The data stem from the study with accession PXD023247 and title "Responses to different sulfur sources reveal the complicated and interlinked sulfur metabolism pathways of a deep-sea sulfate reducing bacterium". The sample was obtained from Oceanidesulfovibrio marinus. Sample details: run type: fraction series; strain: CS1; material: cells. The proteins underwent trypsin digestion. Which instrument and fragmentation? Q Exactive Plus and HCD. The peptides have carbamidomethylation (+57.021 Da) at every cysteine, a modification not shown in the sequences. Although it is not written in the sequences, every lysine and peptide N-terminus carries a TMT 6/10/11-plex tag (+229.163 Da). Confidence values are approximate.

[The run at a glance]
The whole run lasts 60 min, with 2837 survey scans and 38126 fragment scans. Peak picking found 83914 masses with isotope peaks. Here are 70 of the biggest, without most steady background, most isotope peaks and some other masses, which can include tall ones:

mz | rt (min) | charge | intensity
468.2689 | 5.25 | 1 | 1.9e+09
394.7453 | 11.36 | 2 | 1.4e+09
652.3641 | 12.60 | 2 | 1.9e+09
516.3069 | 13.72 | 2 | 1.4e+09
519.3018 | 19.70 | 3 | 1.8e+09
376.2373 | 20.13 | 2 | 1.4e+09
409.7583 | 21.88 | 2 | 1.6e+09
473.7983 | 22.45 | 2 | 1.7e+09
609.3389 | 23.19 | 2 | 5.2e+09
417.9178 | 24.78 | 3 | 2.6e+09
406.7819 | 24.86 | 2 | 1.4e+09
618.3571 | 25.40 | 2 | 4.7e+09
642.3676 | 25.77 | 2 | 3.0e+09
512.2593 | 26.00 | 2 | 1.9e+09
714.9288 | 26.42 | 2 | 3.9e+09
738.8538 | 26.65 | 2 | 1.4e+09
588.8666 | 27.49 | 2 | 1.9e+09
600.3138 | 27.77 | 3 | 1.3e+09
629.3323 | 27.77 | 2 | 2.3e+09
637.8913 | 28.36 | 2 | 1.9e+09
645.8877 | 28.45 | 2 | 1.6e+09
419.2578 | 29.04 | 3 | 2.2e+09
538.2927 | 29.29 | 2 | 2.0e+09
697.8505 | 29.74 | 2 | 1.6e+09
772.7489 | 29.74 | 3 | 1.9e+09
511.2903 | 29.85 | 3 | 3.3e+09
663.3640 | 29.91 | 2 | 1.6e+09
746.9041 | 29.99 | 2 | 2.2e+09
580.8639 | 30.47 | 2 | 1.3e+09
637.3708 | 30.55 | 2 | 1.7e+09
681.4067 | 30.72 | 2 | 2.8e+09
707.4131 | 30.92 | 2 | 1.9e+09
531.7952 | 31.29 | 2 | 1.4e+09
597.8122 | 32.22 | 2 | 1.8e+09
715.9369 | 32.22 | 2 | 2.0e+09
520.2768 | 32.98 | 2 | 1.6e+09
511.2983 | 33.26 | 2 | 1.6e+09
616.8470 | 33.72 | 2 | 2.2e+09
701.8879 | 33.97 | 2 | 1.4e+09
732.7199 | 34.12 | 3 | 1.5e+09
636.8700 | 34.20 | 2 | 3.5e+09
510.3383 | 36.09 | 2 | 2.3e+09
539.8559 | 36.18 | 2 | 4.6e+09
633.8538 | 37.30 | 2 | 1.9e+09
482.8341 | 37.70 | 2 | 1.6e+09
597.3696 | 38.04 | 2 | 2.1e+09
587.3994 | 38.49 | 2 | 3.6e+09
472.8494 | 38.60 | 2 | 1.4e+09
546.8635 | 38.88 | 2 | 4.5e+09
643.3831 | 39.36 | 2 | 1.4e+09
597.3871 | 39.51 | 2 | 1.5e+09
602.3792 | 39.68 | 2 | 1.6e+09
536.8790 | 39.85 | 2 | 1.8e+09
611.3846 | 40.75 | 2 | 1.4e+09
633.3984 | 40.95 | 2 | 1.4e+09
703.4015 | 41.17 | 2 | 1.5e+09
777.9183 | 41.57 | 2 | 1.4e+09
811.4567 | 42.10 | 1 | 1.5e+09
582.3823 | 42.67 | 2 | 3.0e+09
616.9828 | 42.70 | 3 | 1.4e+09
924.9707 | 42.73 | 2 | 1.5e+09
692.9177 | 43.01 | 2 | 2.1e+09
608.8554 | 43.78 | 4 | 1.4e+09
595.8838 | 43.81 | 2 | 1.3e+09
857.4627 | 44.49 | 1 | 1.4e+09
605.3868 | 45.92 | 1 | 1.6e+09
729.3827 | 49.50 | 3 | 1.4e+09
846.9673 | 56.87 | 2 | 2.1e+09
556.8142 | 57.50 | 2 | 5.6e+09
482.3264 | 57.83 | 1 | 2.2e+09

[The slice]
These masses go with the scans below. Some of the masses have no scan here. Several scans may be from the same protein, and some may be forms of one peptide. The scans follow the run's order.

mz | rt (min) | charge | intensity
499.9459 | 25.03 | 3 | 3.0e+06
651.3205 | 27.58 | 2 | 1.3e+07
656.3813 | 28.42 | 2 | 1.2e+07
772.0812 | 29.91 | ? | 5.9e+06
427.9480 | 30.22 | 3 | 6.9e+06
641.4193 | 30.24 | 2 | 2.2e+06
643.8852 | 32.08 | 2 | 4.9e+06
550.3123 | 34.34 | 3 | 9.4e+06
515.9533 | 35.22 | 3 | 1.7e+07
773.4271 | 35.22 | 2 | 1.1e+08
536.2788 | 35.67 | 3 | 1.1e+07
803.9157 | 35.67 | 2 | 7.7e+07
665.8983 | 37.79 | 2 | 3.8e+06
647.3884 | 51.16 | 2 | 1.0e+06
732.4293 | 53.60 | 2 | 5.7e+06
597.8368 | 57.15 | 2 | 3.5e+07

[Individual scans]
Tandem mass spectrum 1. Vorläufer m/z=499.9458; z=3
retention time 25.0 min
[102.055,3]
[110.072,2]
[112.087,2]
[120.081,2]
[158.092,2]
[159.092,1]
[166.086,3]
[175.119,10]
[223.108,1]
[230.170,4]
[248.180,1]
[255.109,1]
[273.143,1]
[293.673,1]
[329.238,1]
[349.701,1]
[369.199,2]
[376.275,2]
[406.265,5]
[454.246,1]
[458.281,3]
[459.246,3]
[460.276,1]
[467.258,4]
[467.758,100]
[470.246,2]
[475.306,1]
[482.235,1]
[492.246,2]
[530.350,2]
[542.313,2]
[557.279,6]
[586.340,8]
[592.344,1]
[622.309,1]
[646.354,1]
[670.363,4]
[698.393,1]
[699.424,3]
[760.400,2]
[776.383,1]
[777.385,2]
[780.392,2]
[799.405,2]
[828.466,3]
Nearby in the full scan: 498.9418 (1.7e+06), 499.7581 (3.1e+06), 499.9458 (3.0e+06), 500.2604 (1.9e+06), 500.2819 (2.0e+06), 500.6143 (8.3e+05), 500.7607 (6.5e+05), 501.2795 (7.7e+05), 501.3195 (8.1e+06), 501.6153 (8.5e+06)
Possible identities:
#1 VEQLELSTGHR - very strong
Source protein: Polyhydroxyalkanoate synthesis regulator phasin (DQK91_09500, A0A6P1ZJK4)
Matched peaks: y1 (175.119), y3 (369.199), y4 (470.246), y5 (557.279), y6 (670.363), y7 (799.405), b1 (329.238), b2 (458.281), b3 (586.340), b4 (699.424), b5 (828.466), y1-NH3 (158.092), Imm-E (102.055), Imm-H (110.072), Imm-R-NH3 (112.087), tag ion (230.170)

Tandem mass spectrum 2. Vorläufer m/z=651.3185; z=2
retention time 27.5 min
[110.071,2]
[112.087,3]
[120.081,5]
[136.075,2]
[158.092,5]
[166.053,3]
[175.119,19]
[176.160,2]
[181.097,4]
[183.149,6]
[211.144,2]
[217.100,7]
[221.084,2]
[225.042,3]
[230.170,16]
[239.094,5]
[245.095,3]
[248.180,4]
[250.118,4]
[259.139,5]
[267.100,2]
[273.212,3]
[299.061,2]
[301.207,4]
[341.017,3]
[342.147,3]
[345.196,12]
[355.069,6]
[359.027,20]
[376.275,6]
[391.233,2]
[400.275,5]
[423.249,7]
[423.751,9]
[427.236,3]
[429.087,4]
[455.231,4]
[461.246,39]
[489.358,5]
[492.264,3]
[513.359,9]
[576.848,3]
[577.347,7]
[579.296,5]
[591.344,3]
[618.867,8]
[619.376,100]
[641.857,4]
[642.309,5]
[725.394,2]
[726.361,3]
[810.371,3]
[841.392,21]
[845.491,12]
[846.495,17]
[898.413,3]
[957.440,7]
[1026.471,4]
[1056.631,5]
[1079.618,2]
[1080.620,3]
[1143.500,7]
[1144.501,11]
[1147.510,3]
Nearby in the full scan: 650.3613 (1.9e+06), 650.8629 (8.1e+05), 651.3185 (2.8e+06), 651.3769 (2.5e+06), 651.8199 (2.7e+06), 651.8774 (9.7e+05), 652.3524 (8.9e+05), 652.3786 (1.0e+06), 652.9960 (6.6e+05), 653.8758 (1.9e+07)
Possible identities:
#1 DFSFDGQTR - very strong
Source protein: Glycosyltransferase (E8L03_03010, A0ABX6ND20)
Matched peaks: y1 (175.119), y4 (461.246), y7 (810.371), y8 (957.440), b1 (345.196), b2 (492.264), b3 (579.296), b4 (726.361), b5 (841.392), b6 (898.413), b7 (1026.471), y1-NH3 (158.092), y2-NH3 (259.139), prec-H2O^2 (642.309), Imm-R-NH3 (112.087), Imm-F (120.081), tag ion (230.170)

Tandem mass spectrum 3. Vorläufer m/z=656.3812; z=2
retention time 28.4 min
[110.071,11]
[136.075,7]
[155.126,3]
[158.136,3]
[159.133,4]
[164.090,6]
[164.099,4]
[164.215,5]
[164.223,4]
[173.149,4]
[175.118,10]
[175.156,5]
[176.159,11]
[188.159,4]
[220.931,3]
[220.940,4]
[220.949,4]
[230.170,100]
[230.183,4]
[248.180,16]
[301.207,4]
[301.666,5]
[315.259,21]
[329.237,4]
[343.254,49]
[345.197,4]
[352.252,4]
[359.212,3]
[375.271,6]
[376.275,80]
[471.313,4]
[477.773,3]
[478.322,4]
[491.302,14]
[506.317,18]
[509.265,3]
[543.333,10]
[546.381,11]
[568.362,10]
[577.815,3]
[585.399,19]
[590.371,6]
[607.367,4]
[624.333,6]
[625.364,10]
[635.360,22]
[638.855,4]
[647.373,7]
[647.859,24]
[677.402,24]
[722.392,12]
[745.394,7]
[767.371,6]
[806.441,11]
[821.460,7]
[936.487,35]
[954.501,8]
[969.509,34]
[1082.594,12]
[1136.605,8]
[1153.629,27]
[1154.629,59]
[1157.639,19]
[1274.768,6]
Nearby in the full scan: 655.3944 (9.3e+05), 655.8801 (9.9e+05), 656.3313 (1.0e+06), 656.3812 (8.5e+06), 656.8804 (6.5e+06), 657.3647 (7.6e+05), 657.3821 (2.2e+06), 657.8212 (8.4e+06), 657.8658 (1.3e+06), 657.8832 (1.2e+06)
Possible identities:
#1 LYESVDK - very strong
Source protein: Glycosyltransferase (E8L03_03010, A0ABX6ND20)
Matched peaks: y1 (376.275), y2 (491.302), y3 (590.371), y4 (677.402), y5 (806.441), y6 (969.509), b1 (343.254), b2 (506.317), b3 (635.360), b4 (722.392), b5 (821.460), b6 (936.487), a1 (315.259), a2 (478.322), a3 (607.367), prec-H2O^2 (647.373), Imm-Y (136.075), tag ion (230.170)

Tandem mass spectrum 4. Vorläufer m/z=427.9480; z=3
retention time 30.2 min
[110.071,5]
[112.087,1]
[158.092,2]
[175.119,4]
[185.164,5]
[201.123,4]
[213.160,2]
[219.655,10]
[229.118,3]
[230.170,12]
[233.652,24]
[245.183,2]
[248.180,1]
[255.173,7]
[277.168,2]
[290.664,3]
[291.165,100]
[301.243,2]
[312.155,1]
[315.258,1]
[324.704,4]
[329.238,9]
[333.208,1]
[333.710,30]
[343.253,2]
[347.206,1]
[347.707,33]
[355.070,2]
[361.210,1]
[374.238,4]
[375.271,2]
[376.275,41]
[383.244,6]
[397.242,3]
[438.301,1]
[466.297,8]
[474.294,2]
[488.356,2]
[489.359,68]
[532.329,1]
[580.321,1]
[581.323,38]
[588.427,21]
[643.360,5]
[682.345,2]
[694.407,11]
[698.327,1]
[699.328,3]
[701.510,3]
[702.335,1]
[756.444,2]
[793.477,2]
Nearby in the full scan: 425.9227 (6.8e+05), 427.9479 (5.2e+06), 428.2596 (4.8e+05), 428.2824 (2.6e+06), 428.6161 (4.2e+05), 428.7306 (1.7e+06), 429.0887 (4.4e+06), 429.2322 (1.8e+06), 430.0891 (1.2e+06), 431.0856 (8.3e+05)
Possible identities:
#1 VHDLVLK - very strong
Source protein: Flippase-like domain-containing protein (DQK91_09335, A0A6P1ZJH4)
Matched peaks: y1 (376.275), y2 (489.359), y2^2 (245.183), y3 (588.427), y4 (701.510), b1 (329.238), b2 (466.297), b2^2 (233.652), b3 (581.323), b3^2 (291.165), b4 (694.407), b4^2 (347.707), b5 (793.477), b5^2 (397.242), a1 (301.243), a2 (438.301), int. LV-CO (185.164), int. DL-CO (201.123), int. LV (213.160), int. DL (229.118), Imm-H (110.071), tag ion (230.170)

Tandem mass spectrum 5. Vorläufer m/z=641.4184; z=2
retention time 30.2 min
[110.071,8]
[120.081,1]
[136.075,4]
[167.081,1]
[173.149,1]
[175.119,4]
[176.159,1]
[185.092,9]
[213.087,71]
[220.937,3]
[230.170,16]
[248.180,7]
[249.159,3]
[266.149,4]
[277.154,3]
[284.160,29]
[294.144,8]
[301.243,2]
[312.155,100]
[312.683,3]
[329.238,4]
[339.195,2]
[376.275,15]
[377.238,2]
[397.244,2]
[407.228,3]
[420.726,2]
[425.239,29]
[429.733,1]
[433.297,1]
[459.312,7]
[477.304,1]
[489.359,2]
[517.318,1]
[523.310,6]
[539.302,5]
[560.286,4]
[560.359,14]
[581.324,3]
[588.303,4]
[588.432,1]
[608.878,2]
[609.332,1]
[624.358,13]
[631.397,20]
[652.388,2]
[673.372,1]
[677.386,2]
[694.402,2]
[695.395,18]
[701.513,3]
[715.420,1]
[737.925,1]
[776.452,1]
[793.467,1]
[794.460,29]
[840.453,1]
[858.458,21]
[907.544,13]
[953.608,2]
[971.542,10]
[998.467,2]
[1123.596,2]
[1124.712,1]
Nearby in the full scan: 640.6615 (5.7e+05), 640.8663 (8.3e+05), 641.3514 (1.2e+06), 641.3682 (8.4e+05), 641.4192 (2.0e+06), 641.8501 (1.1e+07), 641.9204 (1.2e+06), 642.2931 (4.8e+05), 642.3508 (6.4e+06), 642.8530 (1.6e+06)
Same neutral mass as scan 4, at another charge and at about the same time. Shared peaks include scan 4's b3, b4, b5, b5^2, y1, y2, y3 and y4.
Possible identities:
#1 VHDLVLK - strong
Source protein: Flippase-like domain-containing protein (DQK91_09335, A0A6P1ZJH4)
Matched peaks: y1 (376.275), y2 (489.359), y3 (588.432), y4 (701.513), y6 (953.608), y6^2 (477.304), b1 (329.238), b3 (581.324), b4 (694.402), b5 (793.467), b5^2 (397.244), a1 (301.243), Imm-H (110.071), tag ion (230.170)

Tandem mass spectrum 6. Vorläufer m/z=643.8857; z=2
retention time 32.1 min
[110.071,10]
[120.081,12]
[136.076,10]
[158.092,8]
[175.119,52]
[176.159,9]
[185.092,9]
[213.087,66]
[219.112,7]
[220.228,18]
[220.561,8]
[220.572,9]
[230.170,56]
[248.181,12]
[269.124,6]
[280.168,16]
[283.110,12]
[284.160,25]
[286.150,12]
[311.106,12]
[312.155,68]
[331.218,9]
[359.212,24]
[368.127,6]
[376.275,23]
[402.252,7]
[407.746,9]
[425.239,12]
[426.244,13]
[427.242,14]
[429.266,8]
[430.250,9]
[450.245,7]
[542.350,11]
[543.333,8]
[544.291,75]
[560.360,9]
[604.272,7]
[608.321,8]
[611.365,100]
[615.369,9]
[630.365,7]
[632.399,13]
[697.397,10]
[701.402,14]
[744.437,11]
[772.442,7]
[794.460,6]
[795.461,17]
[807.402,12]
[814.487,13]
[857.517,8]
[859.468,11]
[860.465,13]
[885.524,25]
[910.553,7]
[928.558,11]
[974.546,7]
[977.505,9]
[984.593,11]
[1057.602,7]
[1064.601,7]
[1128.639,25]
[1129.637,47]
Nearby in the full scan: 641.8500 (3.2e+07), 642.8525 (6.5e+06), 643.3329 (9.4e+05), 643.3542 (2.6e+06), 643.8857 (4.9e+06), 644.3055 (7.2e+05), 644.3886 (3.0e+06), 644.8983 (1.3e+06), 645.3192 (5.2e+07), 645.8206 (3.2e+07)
Possible identities:
#1 EALSALAVQR - very strong
Source protein: Uncharacterized protein (DQK91_08700, A0A6P1ZHJ9)
Matched peaks: y1 (175.119), y7 (744.437), y8 (857.517), y8^2 (429.266), y9 (928.558), b1 (359.212), b2 (430.250), b3 (543.333), b4 (630.365), b5 (701.402), b6 (814.487), b7 (885.524), b8 (984.593), y1-NH3 (158.092), y2-NH3 (286.150), y9-H2O (910.553), a1 (331.218), tag ion (230.170)

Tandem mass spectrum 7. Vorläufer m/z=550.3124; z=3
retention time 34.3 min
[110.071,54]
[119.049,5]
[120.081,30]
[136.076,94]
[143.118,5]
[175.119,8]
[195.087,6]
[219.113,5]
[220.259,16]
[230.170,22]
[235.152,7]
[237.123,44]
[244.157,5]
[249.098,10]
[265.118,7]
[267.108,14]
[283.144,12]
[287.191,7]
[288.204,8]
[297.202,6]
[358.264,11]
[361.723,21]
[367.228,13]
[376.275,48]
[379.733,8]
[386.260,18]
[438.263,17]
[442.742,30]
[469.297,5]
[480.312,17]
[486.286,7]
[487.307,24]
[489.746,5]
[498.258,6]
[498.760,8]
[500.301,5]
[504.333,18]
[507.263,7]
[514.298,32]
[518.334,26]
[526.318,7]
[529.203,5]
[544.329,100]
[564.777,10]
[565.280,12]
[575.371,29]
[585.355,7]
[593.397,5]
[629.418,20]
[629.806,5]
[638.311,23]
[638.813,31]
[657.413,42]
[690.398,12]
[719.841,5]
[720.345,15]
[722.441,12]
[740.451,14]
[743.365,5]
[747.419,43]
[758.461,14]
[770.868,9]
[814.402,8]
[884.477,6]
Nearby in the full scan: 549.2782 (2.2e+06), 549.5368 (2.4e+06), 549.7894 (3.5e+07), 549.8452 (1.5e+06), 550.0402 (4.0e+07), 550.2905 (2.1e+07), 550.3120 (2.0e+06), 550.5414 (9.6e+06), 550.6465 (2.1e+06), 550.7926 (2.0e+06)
Possible identities:
#1 HILELANDPELR - very strong
Source protein: Glycosyltransferase (E8L03_03010, A0ABX6ND20)
Matched peaks: y1 (175.119), y2 (288.204), y4 (514.298), y6 (743.365), y7 (814.402), b1 (367.228), b2 (480.312), b3 (593.397), b3^2 (297.202), b4 (722.441), b4^2 (361.723), Imm-H (110.071), tag ion (230.170)
Looks chimeric with: GVTGLTYFDEHGDAQK/4 at m/z 549.79, with y1 (376.275), b2 (386.260), b3 (487.307), y2 (504.333), b4 (544.329), y3 (575.371), b5 (657.413), y4 (690.398), y5 (747.419), b6 (758.461), y6 (884.477)

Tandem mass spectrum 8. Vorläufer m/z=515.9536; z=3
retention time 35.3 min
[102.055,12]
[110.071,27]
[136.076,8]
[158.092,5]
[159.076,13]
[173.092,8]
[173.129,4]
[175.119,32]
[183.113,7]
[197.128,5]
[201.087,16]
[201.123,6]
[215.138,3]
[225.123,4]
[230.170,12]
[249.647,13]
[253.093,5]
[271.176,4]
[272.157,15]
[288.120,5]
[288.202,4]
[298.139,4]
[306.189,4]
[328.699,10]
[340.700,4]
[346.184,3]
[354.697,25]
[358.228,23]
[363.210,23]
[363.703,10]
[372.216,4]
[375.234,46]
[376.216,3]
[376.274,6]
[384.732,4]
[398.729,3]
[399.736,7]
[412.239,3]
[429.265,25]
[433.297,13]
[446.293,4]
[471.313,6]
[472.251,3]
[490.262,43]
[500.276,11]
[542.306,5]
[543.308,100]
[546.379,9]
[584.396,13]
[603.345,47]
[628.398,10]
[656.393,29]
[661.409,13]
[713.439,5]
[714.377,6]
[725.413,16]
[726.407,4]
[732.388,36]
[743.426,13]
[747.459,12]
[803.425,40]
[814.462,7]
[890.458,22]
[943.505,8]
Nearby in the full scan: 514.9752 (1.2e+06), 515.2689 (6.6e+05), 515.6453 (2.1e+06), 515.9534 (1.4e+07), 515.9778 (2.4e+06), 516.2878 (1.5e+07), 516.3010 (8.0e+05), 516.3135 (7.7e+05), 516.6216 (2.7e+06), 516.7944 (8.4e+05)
Possible identities:
#1 QANLSAELDSIR - very strong
Source protein: Tol-pal system protein YbgF (ygbF, A0A6P1ZIG2)
Matched peaks: y1 (175.119), y2 (288.202), y3 (375.234), y4 (490.262), y5 (603.345), y6 (732.388), y7 (803.425), y8 (890.458), b1 (358.228), b2 (429.265), b3 (543.308), b4 (656.393), b5 (743.426), b6 (814.462), b7 (943.505), y1-NH3 (158.092), y2-NH3 (271.176), y4-H2O (472.251), y6-H2O (714.377), b2-NH3 (412.239), b5-H2O (725.413), a4 (628.398), int. SA (159.076), int. AE-CO (173.092), int. LS-CO (173.129), int. LS-H2O (183.113), int. AE (201.087), int. LS (201.123), int. SAE (288.120), Imm-E (102.055), tag ion (230.170)

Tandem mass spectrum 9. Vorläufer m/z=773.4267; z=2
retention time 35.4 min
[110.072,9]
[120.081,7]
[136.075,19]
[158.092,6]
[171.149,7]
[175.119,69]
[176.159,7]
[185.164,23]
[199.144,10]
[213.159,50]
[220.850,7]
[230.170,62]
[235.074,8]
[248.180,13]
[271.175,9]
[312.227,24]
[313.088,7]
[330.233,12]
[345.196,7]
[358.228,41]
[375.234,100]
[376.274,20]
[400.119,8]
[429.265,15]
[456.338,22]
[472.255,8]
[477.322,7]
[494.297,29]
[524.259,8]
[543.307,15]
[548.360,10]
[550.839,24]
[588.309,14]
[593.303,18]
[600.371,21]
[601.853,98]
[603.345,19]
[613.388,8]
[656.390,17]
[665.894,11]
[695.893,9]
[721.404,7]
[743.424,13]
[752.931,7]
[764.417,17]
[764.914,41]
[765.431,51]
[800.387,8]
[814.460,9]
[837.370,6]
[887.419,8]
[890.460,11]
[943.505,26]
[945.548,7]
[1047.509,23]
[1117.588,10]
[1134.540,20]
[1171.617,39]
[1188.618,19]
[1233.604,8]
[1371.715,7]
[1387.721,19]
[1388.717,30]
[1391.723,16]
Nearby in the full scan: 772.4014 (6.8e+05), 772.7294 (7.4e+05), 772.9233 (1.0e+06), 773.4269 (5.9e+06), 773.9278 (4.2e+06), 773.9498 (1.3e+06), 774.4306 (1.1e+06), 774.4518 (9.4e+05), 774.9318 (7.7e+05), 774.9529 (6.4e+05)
The same neutral mass as scan 8, in a different charge state and at about the same time. Shared peaks include that scan's b4, b5, b6, b7, y1, y3, y5 and y8.
Possible identities:
#1 QANLSAELDSIR - very strong
Source protein: Tol-pal system protein YbgF (ygbF, A0A6P1ZIG2)
Matched peaks: y1 (175.119), y3 (375.234), y5 (603.345), y8 (890.460), y10 (1117.588), y11 (1188.618), b1 (358.228), b2 (429.265), b3 (543.307), b4 (656.390), b5 (743.424), b6 (814.460), b7 (943.505), b9 (1171.617), y1-NH3 (158.092), y2-NH3 (271.175), y4-H2O (472.255), a1 (330.233), prec-H2O^2 (764.417), prec-NH3^2 (764.914), tag ion (230.170)

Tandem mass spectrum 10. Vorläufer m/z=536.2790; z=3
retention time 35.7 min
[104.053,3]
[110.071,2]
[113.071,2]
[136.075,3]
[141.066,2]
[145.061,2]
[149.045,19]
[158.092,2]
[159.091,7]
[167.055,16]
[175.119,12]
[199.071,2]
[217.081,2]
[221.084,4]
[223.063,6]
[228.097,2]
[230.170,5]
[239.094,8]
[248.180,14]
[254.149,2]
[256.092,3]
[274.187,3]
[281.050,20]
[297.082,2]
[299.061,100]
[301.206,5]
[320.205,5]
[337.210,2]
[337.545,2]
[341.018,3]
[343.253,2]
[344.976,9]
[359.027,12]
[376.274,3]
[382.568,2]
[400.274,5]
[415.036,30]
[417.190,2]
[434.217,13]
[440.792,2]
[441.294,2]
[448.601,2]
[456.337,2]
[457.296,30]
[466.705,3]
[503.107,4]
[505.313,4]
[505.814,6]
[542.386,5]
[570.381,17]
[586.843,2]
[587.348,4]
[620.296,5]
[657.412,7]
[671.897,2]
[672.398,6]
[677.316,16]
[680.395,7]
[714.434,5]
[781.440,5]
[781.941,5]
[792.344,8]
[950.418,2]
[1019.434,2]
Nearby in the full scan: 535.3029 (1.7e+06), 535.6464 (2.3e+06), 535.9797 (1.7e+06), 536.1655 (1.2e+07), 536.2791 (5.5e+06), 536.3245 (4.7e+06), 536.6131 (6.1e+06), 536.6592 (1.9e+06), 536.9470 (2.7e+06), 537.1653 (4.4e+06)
Possible identities:
#1 AVGLSGTDGWCVR - very strong
Source protein: Acetylglutamate kinase (argB, A0A6P1ZMI7)
Matched peaks: y1 (175.119), y2 (274.187), y3 (434.217), y4 (620.296), y5 (677.316), y6 (792.344), y8 (950.418), b1 (301.206), b2 (400.274), b3 (457.296), b4 (570.381), b5 (657.412), b6 (714.434), y1-NH3 (158.092), y3-NH3 (417.190), y8-H2O^2 (466.705), y9-H2O (1019.434), a4 (542.386), Imm-W (159.091), tag ion (230.170)

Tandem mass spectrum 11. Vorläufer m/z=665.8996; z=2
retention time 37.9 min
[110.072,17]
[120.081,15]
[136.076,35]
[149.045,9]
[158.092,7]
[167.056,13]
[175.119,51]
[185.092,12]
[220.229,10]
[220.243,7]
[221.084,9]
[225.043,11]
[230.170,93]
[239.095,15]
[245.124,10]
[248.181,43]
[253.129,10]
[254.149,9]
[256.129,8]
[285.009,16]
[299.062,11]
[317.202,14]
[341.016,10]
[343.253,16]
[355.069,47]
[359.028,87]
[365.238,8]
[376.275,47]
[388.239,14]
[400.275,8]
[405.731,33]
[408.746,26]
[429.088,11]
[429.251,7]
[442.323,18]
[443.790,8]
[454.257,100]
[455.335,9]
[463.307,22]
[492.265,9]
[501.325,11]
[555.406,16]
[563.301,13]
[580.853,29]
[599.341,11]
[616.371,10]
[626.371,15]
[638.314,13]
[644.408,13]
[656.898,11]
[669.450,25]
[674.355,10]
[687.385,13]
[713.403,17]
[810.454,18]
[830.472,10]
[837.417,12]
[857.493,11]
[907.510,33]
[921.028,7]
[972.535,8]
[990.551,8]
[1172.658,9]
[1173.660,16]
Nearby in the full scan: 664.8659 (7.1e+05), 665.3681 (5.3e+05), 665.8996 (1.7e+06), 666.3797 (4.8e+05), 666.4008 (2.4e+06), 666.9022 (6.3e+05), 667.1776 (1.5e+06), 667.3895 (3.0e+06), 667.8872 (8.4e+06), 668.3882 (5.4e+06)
Possible identities:
#1 SALGEIGLVSR - moderate
Source protein: Polyhydroxyalkanoate synthesis regulator phasin (DQK91_09500, A0A6P1ZJK4), if the peptide is right
Matched peaks: y1 (175.119), y6 (644.408), y8 (830.472), b1 (317.202), b2 (388.239), b3 (501.325), b5 (687.385), b7 (857.493), y1-NH3 (158.092), y2-NH3 (245.124), prec-H2O^2 (656.898), tag ion (230.170)

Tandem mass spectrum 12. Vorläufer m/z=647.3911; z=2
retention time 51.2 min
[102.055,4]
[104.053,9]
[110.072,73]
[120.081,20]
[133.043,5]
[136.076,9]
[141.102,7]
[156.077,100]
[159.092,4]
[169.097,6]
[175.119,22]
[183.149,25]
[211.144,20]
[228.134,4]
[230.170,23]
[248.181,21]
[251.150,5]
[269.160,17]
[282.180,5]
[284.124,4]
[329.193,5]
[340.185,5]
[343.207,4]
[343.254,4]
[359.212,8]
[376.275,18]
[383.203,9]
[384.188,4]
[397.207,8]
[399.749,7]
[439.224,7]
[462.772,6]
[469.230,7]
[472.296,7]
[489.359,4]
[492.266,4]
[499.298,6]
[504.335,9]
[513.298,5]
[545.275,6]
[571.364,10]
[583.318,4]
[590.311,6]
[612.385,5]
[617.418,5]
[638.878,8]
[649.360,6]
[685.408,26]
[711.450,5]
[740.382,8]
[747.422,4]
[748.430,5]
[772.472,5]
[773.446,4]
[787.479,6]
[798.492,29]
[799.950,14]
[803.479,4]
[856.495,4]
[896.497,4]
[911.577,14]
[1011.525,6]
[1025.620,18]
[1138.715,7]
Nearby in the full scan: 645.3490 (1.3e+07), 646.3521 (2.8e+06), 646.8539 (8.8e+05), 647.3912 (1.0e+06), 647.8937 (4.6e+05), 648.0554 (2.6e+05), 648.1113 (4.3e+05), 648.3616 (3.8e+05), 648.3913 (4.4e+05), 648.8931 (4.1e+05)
Possible identities:
#1 EIVNLLNLH - very strong
Source protein: Acetylglutamate kinase (argB, A0A6P1ZMI7)
Matched peaks: y1 (156.077), y2 (269.160), y3 (383.203), b1 (359.212), b2 (472.296), b3 (571.364), b4 (685.408), b5 (798.492), b6 (911.577), b7 (1025.620), y2-H2O (251.150), prec-NH3^2 (638.878), int. NL (228.134), Imm-E (102.055), Imm-H (110.072), tag ion (230.170)

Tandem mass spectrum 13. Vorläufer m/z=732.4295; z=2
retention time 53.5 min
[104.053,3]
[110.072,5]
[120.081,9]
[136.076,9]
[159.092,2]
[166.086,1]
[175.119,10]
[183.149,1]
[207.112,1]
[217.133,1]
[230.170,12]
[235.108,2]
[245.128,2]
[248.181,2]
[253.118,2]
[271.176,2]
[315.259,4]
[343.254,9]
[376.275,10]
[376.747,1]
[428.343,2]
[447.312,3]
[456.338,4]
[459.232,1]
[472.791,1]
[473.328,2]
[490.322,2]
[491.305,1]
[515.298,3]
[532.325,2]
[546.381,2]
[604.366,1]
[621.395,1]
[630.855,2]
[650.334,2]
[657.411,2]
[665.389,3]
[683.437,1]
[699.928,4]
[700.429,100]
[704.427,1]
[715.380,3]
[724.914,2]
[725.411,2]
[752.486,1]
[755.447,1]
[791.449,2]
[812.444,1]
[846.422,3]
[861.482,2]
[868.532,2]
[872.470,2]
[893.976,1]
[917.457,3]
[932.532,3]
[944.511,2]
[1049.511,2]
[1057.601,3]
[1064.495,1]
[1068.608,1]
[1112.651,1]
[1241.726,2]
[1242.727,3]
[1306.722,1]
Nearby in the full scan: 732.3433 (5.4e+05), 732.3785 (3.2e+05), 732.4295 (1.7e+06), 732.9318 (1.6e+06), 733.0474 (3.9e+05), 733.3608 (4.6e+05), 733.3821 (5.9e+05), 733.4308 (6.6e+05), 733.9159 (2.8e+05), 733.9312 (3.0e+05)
Possible identities:
#1 LLM[Oxidation]ESLPFIR - very strong
Source protein: Acetylglutamate kinase (argB, A0A6P1ZMI7)
Matched peaks: y1 (175.119), y4 (532.325), y7 (861.482), b1 (343.254), b2 (456.338), b6 (932.532), y2-NH3 (271.176), y4-NH3 (515.298), y9-CH4SO (1057.601), b5-CH4SO (755.447), b6-CH4SO (868.532), b8-CH4SO (1112.651), a1 (315.259), a2 (428.343), prec-CH4SO^2 (700.429), Imm-M (104.053), Imm-F (120.081), tag ion (230.170)

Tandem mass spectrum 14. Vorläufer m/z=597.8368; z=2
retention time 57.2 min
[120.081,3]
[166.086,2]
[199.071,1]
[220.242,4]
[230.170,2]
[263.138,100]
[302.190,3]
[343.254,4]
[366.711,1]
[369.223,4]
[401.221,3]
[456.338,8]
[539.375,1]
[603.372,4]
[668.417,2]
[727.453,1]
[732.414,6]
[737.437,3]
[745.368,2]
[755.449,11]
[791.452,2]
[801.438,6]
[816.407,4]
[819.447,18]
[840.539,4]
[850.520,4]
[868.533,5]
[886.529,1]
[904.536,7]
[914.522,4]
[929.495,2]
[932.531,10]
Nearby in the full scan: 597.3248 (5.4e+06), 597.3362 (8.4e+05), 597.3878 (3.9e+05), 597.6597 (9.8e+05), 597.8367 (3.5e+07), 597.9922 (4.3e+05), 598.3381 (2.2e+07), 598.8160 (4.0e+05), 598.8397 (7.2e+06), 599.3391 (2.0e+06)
Relative to scan 13, this peptide measures about 269.19 Da lighter. The peaks in common include that scan's b1, b2 and b6. Shifted by that mass: that scan's y4 to 263.138 (y2 here).
Possible identities:
#1 LLM[Oxidation]ESLPF - very strong
Source protein: Acetylglutamate kinase (argB, A0A6P1ZMI7)
Matched peaks: y1 (166.086), y2 (263.138), b1 (343.254), b2 (456.338), b3 (603.372), b4 (732.414), b5 (819.447), b6 (932.531), b3-CH4SO (539.375), b4-CH4SO (668.417), b5-CH4SO (755.449), b5-H2O (801.438), b6-CH4SO (868.533), b6-H2O (914.522), a5 (791.452), a6 (904.536), Imm-F (120.081), tag ion (230.170)

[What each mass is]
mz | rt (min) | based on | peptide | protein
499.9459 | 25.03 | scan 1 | VEQLELSTGHR | Polyhydroxyalkanoate synthesis regulator phasin (A0A6P1ZJK4)
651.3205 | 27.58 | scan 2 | DFSFDGQTR | Glycosyltransferase (A0ABX6ND20)
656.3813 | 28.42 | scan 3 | LYESVDK | Glycosyltransferase (A0ABX6ND20)
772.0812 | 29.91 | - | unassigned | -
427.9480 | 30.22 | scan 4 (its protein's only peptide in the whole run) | VHDLVLK | Flippase-like domain-containing protein (A0A6P1ZJH4) (rests on one peptide)
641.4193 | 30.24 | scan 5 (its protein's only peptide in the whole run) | VHDLVLK | Flippase-like domain-containing protein (A0A6P1ZJH4) (rests on one peptide)
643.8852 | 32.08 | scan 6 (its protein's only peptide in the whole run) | EALSALAVQR | Uncharacterized protein (A0A6P1ZHJ9) (rests on one peptide)
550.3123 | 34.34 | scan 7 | HILELANDPELR | Glycosyltransferase (A0ABX6ND20)
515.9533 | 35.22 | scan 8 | QANLSAELDSIR | ygbF
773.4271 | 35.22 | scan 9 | QANLSAELDSIR | ygbF
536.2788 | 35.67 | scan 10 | AVGLSGTDGWCVR | argB
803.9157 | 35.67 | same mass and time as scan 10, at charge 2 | AVGLSGTDGWCVR | argB
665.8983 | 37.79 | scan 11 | SALGEIGLVSR (uncertain) | Polyhydroxyalkanoate synthesis regulator phasin (A0A6P1ZJK4), if the peptide is right
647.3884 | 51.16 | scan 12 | EIVNLLNLH | argB
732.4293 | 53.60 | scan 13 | LLM[Oxidation]ESLPFIR | argB
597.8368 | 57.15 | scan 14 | LLM[Oxidation]ESLPF | argB

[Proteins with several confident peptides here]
- Scans 2, 3 and 7: 3 peptides of Glycosyltransferase (E8L03_03010, A0ABX6ND20). These scans cover residues 128-134, 327-338 and 352-360 of its 380 residues.
- Scans 10, 12, 13 and 14: 4 peptides of Acetylglutamate kinase (argB, A0A6P1ZMI7). These scans cover residues 13-22, 110-118 and 122-134 of its 297 residues.